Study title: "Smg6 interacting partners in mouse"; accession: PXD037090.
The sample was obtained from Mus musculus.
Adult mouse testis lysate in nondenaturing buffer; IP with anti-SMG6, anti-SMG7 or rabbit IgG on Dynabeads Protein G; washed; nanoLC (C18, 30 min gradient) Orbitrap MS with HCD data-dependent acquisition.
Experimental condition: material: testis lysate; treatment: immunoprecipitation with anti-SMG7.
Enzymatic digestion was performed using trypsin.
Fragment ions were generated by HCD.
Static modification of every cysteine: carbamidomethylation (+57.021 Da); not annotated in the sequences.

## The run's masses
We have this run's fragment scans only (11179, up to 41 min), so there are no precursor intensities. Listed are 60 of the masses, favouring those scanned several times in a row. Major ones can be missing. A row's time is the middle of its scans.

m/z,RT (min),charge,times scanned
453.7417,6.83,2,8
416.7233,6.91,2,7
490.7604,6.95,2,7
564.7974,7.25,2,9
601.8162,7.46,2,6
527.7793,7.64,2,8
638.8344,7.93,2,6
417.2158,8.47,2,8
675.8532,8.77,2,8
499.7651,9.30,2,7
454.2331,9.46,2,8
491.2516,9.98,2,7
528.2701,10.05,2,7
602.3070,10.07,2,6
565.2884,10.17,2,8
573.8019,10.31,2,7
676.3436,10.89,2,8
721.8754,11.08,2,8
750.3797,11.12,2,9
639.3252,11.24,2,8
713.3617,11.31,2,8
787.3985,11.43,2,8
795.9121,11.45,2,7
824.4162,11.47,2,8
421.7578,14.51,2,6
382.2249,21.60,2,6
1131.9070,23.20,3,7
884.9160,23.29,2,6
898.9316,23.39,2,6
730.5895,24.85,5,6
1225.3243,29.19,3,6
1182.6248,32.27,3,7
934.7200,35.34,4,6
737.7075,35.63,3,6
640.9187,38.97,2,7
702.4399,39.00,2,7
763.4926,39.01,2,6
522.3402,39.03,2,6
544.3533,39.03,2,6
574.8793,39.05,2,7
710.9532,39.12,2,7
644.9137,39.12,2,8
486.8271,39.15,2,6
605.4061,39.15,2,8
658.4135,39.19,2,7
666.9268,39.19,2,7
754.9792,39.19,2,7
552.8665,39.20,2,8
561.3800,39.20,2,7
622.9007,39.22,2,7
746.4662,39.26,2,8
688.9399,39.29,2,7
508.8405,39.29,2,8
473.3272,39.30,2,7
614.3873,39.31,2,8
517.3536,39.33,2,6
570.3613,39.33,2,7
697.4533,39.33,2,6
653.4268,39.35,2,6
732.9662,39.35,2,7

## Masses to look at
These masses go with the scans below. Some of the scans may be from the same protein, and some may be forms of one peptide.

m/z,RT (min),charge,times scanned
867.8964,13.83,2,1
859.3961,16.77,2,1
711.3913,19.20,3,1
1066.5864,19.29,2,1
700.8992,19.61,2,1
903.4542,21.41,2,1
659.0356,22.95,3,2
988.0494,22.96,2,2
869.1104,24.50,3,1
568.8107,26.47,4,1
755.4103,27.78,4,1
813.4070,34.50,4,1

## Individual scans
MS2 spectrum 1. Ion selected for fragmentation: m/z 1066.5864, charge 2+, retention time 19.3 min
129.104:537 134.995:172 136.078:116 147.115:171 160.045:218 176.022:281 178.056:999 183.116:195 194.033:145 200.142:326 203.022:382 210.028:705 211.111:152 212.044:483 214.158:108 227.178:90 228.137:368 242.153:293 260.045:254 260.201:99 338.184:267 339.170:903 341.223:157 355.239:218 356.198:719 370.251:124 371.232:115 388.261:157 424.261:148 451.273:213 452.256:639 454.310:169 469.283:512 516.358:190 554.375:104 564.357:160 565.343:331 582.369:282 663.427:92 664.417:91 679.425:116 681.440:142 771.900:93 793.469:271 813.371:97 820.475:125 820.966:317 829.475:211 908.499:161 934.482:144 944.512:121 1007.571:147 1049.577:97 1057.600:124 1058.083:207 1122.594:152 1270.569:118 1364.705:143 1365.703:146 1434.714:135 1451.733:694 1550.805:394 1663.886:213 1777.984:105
Top hit: QVQLLVSNQDVDNYKQIK
Assignment confidence: 0.90
Protein: Inositol 1,4,5-trisphosphate-gated calcium channel ITPR2 (Itpr2, Q9Z329)
Ions assigned: y1-H2O 129.104, immonium Y 136.078, y1 147.115, a2 200.142, b2-NH3 211.111, internal QL-CO 214.158, internal LL 227.178, b2 228.137, internal QL 242.153, y2 260.201, b3-H2O 338.184, b3-NH3 339.170, internal VQL 341.223, internal QLL 355.239, b3 356.198, y3-H2O 370.251, y3-NH3 371.232, y3 388.261, b4-H2O 451.273, b4-NH3 452.256, internal VQLL 454.310, b4 469.283, y4 516.358, a5 554.375, b5-H2O 564.357, b5-NH3 565.343, b5 582.369, b6-H2O 663.427, b6-NH3 664.417, y5 679.425, b6 681.440, y6 793.469, y7 908.499, y16-NH3 2+ 944.512, y8 1007.571, p-NH3 2+ 1058.083, y9 1122.594, y11 1364.705, y11 isotope 1365.703, y12-NH3 1434.714, y12 1451.733, y13 1550.805, y14 1663.886

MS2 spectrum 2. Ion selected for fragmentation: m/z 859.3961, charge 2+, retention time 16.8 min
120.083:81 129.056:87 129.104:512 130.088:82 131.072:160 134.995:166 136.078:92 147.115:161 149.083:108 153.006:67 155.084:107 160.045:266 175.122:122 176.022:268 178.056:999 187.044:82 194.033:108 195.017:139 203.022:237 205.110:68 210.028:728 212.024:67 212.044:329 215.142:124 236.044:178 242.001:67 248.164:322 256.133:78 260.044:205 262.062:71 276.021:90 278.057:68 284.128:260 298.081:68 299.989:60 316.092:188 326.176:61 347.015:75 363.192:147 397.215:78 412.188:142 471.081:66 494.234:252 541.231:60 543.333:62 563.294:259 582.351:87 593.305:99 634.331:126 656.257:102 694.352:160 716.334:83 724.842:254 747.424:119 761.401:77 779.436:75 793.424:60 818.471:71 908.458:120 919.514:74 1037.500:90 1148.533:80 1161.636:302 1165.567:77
Top hit: (pyro)-QASPGEQEDVTVMDTK
Assignment confidence: 0.90
Protein: Inositol 1,4,5-trisphosphate-gated calcium channel ITPR2 (Itpr2, Q9Z329)
Ions assigned: y1-H2O 129.104, y1-NH3 130.088, y1 147.115, a2 155.084, y2 248.164, y3 363.192, y4 494.234, y5 593.305, y6 694.352, y13-NH3 2+ 716.334, y13 2+ 724.842, y7 793.424, y8 908.458, y9 1037.500, y10-NH3 1148.533

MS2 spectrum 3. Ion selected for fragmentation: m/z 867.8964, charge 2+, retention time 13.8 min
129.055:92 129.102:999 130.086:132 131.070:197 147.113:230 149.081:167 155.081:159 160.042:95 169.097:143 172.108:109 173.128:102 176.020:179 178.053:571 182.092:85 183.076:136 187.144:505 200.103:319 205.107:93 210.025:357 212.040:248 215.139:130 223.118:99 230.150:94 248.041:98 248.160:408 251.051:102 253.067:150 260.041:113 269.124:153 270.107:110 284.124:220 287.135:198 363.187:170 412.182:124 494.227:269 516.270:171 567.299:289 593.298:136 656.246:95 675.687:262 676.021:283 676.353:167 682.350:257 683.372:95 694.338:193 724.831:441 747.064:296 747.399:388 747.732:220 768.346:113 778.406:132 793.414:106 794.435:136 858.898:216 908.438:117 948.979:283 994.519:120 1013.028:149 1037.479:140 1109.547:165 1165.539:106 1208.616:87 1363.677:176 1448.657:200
Compared with scan 2, this peptide measures about 17.00 Da heavier. Recurring here: scan 2's y3, y4, y5, y6, y7, y8, y9 and y13 2+.
Top hit: QASPGEQEDVTVMDTK
Assignment confidence: 0.99
Protein: Inositol 1,4,5-trisphosphate-gated calcium channel ITPR2 (Itpr2, Q9Z329)
Ions assigned: y1-H2O 129.102, y1-NH3 130.086, y1 147.113, a2 172.108, b2-H2O 182.092, b2-NH3 183.076, b2 200.103, y2-H2O 230.150, y2 248.160, b3-H2O 269.124, b3-NH3 270.107, internal PGE 284.124, b3 287.135, y3 363.187, internal PGEQ 412.182, y4 494.227, y5 593.298, y6 694.338, y13 2+ 724.831, y14 2+ 768.346, y7 793.414, p-H2O 2+ 858.898, y8 908.438, y9 1037.479, y10 1165.539, y13 1448.657

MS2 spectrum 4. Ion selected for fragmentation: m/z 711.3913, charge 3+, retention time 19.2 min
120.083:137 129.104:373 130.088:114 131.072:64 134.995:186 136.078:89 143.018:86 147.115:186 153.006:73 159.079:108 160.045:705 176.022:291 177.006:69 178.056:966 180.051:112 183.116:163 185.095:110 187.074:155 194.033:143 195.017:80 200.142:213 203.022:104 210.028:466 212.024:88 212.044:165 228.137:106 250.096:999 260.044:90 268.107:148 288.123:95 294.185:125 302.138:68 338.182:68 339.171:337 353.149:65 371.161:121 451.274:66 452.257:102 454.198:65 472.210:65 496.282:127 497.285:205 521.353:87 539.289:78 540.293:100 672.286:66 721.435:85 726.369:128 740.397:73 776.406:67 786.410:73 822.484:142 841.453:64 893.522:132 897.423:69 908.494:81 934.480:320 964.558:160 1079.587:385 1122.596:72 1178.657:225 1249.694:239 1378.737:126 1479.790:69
Same neutral mass as scan 1, at another charge and at about the same time. The peaks in common include that scan's b2, y1, y7 and y9.
Top hit: QVQLLVSNQDVDNYKQIK
Assignment confidence: 0.90
Protein: Inositol 1,4,5-trisphosphate-gated calcium channel ITPR2 (Itpr2, Q9Z329)
Ions assigned: y1-H2O 129.104, y1-NH3 130.088, immonium Y 136.078, y1 147.115, a2 200.142, b2 228.137, b3-NH3 339.171, b4-H2O 451.274, b4-NH3 452.257, y12 2+ 726.369, y7 908.494, y9 1122.596

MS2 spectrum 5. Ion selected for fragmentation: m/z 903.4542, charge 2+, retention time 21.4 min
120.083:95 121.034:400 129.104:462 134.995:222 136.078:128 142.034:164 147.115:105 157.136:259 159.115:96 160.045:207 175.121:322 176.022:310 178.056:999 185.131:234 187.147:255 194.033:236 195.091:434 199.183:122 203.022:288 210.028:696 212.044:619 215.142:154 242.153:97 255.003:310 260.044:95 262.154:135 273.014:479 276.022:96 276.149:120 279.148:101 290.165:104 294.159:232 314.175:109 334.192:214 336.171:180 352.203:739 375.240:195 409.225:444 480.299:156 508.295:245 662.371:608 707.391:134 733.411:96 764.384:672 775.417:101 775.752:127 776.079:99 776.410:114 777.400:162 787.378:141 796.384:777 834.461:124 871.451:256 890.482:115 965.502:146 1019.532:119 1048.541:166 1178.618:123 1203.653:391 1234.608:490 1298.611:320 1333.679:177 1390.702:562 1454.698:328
Top hit: TIHGVGEM(ox)MTQMVLSR
Assignment confidence: 0.85
Protein: Inositol 1,4,5-trisphosphate-gated calcium channel ITPR2 (Itpr2, Q9Z329)
Ions assigned: y1 175.121, a2 187.147, b2 215.142, y2 262.154, internal HGV 294.159, b3-H2O 334.192, b3 352.203, y3 375.240, b4 409.225, a5 480.299, b5 508.295, y6 733.411, y14-CH4SO 2+ 764.384, b8-CH4SO 777.400, y14-H2O 2+ 787.378, y14 2+ 796.384, y7 834.461, p-CH4SO 2+ 871.451, y8 965.502, y9-CH4SO 1048.541, y11-CH4SO 1234.608, y11 1298.611, y12-CH4SO 1333.679, y13-CH4SO 1390.702, y13 1454.698

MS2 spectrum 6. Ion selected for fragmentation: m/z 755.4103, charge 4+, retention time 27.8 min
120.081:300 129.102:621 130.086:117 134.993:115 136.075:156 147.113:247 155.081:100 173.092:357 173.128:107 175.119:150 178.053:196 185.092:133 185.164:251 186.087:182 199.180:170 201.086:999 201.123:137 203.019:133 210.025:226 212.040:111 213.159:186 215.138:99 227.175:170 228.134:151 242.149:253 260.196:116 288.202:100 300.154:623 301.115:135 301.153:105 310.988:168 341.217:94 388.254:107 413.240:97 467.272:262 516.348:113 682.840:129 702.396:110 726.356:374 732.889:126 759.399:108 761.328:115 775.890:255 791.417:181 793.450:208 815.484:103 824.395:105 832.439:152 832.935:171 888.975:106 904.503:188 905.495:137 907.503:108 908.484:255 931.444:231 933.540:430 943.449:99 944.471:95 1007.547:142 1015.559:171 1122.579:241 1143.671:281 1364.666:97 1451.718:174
Relative to scan 1, this peptide measures about 886.45 Da heavier. Recurring here: scan 1's y1, y2, y3, y4, y7, y9 and y12.
Top hit: AEVLQAFKQVQLLVSNQDVDNYKQIK
Assignment confidence: 0.99
Protein: Inositol 1,4,5-trisphosphate-gated calcium channel ITPR2 (Itpr2, Q9Z329)
Ions assigned: immonium F 120.081, y1-H2O 129.102, y1-NH3 130.086, immonium Y 136.075, y1 147.113, a2 173.092, internal VL-CO 185.164, internal LL-CO 199.180, b2 201.086, internal VL 213.159, internal LL 227.175, internal QV 228.134, internal LQ 242.149, y2 260.196, b3 300.154, internal VLQ 341.217, y3 388.254, b4 413.240, y4 516.348, y11 2+ 682.840, y12 2+ 726.356, b7 759.399, y13 2+ 775.890, y6 793.450, y14 2+ 832.439, y14 2+ isotope 832.935, y15 2+ 888.975, y7 908.484, y8 1007.547, b9 1015.559, y9 1122.579, y11 1364.666, y12 1451.718

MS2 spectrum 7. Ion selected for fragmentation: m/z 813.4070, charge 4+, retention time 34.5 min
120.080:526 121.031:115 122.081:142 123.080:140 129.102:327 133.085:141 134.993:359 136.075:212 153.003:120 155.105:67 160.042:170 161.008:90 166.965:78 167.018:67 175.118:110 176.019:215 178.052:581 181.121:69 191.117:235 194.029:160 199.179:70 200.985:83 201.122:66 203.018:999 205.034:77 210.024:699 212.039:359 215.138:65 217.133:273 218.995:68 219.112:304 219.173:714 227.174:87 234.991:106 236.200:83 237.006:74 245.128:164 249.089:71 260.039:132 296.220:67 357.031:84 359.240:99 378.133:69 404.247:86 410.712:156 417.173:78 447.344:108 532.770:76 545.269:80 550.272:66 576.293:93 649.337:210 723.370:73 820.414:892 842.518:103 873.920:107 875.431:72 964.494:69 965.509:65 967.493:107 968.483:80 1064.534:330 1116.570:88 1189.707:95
Top hit: FALTM(ox)EFVEEYLKEVVNQPFPFGDKEK
Assignment confidence: 0.90
Protein: Inositol 1,4,5-trisphosphate-gated calcium channel ITPR2 (Itpr2, Q9Z329)
Ions assigned: immonium F 120.080, y1-H2O 129.102, immonium Y 136.075, a2 191.117, b2 219.112, internal TM(ox)E 378.133, y3 404.247, y7 2+ 410.712, internal PFGD 417.173, y9 2+ 532.770, y14 3+ 545.269, y5 576.293, y6 723.370, y7 820.414, b14 2+ 873.920, y8 967.493, y9 1064.534

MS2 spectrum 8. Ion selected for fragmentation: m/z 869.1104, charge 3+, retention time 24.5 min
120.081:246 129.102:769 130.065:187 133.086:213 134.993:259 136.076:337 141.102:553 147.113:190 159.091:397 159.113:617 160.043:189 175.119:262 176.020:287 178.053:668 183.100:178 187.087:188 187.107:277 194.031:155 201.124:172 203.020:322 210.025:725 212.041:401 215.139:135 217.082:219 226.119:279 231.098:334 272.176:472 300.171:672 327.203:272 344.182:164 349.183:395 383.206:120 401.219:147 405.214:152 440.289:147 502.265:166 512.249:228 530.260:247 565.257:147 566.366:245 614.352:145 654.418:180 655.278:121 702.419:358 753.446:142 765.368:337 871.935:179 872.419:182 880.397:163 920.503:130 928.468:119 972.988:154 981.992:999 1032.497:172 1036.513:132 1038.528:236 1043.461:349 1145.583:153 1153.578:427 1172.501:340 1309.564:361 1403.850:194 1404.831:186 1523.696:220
Top hit: LWTEIPTKITIHEYDSITDSSR
Assignment confidence: 0.99
Protein: Inositol 1,4,5-trisphosphate-gated calcium channel ITPR2 (Itpr2, Q9Z329)
Ions assigned: immonium Y 136.076, immonium W 159.091, y1 175.119, a2 272.176, b2 300.171, internal PTK 327.203, internal TEI 344.182, y3 349.183, b3-H2O 383.206, b3 401.219, internal IPTK 440.289, a4 502.265, b4-H2O 512.249, b4 530.260, y5 565.257, internal PTKITI 654.418, y11 2+ 655.278, y7 765.368, y8 880.397, y17-H2O 2+ 972.988, y17 2+ 981.992, y18 2+ 1038.528, y9 1043.461, y20 2+ 1153.578, y10 1172.501, y11 1309.564, y13 1523.696

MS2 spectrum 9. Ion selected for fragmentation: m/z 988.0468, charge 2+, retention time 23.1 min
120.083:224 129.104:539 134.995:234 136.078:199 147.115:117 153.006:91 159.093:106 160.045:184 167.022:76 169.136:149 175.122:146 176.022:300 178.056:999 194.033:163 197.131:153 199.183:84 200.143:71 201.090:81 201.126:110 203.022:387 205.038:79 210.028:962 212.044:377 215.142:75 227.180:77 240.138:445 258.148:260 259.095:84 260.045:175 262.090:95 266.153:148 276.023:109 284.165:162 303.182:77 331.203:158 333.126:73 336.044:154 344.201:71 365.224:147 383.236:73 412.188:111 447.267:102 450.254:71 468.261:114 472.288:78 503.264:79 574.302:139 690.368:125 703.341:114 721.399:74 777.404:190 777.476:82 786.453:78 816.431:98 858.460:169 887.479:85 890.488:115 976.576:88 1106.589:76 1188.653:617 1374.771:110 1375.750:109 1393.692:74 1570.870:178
Top hit: GSIFPVSVPDAQPIVHPSK
Assignment confidence: 0.90
Protein: Inositol 1,4,5-trisphosphate-gated calcium channel ITPR2 (Itpr2, Q9Z329)
Ions assigned: immonium F 120.083, y1-H2O 129.104, y1 147.115, b3-H2O 240.138, b3 258.148, internal PVS-H2O 266.153, internal PVS 284.165, y3 331.203, internal FPV 344.201, internal PVSV 383.236, internal PDAQ 412.188, y4-H2O 450.254, y4 468.261, y7 777.476, y9 976.576, y11 1188.653, y13 1374.771, y15 1570.870

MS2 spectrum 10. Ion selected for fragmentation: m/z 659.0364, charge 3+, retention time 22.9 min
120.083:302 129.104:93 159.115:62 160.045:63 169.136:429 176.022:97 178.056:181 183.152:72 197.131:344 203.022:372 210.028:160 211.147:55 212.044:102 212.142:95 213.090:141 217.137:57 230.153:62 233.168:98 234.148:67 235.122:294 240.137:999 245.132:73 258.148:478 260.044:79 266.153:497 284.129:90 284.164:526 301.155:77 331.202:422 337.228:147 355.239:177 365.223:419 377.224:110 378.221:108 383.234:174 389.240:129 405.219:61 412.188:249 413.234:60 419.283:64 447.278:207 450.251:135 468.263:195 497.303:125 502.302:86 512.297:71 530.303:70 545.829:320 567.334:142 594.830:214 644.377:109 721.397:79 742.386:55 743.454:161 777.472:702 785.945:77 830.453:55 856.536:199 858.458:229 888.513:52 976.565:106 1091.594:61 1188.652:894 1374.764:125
Same neutral mass as scan 9, in a different charge state and at about the same time. The peaks in common include that scan's b3, y3, y4, y7, y9, y11 and y13.
Top hit: GSIFPVSVPDAQPIVHPSK
Assignment confidence: 0.90
Protein: Inositol 1,4,5-trisphosphate-gated calcium channel ITPR2 (Itpr2, Q9Z329)
Ions assigned: immonium F 120.083, y1-H2O 129.104, internal PV-CO 169.136, internal PI-CO 183.152, internal PV 197.131, internal PI 211.147, internal PD 213.090, internal FP-CO 217.137, a3 230.153, y2 234.148, internal HP 235.122, b3-H2O 240.137, internal FP 245.132, b3 258.148, internal PVS-H2O 266.153, internal PDA 284.129, internal PVS 284.164, y3 331.202, a4 377.224, internal PVSV 383.234, y7 2+ 389.240, b4 405.219, internal PDAQ 412.188, internal PIVH 447.278, y4-H2O 450.251, y4 468.263, y5 567.334, y11 2+ 594.830, y7 777.472, y15 2+ 785.945, y8-NH3 888.513, y9 976.565, y10 1091.594, y11 1188.652, y13 1374.764

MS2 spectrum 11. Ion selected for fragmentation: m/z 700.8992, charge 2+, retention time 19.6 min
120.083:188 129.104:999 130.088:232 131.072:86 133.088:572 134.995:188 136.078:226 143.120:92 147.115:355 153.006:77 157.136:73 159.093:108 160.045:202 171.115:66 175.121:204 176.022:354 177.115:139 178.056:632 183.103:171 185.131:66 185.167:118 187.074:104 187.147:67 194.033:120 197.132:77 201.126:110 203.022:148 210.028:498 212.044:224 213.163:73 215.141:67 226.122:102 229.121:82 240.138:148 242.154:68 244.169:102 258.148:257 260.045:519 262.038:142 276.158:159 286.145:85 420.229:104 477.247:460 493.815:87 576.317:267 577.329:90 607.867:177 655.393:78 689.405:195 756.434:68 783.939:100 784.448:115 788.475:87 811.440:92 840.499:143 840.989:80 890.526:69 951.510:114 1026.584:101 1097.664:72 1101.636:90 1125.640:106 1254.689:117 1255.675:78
Top hit: ADLDQLRLTVEK
Assignment confidence: 0.90
Protein: Inositol 1,4,5-trisphosphate-gated calcium channel ITPR2 (Itpr2, Q9Z329)
Ions assigned: y1-H2O 129.104, y1-NH3 130.088, y1 147.115, b2 187.074, y2-H2O 258.148, y2 276.158, y8 2+ 493.815, y10 2+ 607.867, y9 1101.636, b10 1125.640, b11 1254.689

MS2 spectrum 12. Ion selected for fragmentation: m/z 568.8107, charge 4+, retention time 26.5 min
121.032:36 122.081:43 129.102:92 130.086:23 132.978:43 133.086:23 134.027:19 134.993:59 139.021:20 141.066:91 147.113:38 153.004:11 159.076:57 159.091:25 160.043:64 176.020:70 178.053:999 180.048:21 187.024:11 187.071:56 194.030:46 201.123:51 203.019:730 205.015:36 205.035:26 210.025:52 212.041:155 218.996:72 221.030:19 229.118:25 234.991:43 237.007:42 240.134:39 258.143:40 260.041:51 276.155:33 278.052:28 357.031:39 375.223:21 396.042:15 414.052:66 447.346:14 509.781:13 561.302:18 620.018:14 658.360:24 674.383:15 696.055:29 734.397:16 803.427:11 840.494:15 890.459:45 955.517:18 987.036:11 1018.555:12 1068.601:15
Relative to scan 11, the neutral mass is about 871.43 Da heavier. Shared peaks include that scan's b2, y1 and y2.
Top hit: ADLDQLRLTVEKSELWVEK
Assignment confidence: 0.90
Protein: Inositol 1,4,5-trisphosphate-gated calcium channel ITPR2 (Itpr2, Q9Z329)
Ions assigned: y1-H2O 129.102, y1-NH3 130.086, y1 147.113, a2 159.076, immonium W 159.091, b2 187.071, y2-H2O 258.143, y2 276.155, y3 375.223, y8 2+ 509.781, y4 561.302, y15 3+ 620.018, y16 3+ 658.360, y5 674.383, y17 3+ 696.055, y18 3+ 734.397, y6 803.427, y7 890.459, y16 2+ 987.036, y8 1018.555

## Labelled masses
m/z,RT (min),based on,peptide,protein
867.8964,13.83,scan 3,QASPGEQEDVTVMDTK,Itpr2
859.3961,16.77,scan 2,(pyro)-QASPGEQEDVTVMDTK,Itpr2
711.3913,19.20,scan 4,QVQLLVSNQDVDNYKQIK,Itpr2
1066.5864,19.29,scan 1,QVQLLVSNQDVDNYKQIK,Itpr2
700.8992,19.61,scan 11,ADLDQLRLTVEK,Itpr2
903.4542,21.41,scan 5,TIHGVGEM(ox)MTQMVLSR,Itpr2
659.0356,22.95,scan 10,GSIFPVSVPDAQPIVHPSK,Itpr2
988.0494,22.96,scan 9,GSIFPVSVPDAQPIVHPSK,Itpr2
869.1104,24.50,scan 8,LWTEIPTKITIHEYDSITDSSR,Itpr2
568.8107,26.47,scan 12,ADLDQLRLTVEKSELWVEK,Itpr2
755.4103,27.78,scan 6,AEVLQAFKQVQLLVSNQDVDNYKQIK,Itpr2
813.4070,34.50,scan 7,FALTM(ox)EFVEEYLKEVVNQPFPFGDKEK,Itpr2

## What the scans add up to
- Scans 1, 2, 3, 4, 5, 6, 7, 8, 9, 10, 11 and 12: 9 peptides of Inositol 1,4,5-trisphosphate-gated calcium channel ITPR2 (Itpr2, Q9Z329). These scans cover residues 803-824, 831-857, 920-970 and 1088-1132 of its 2701 residues.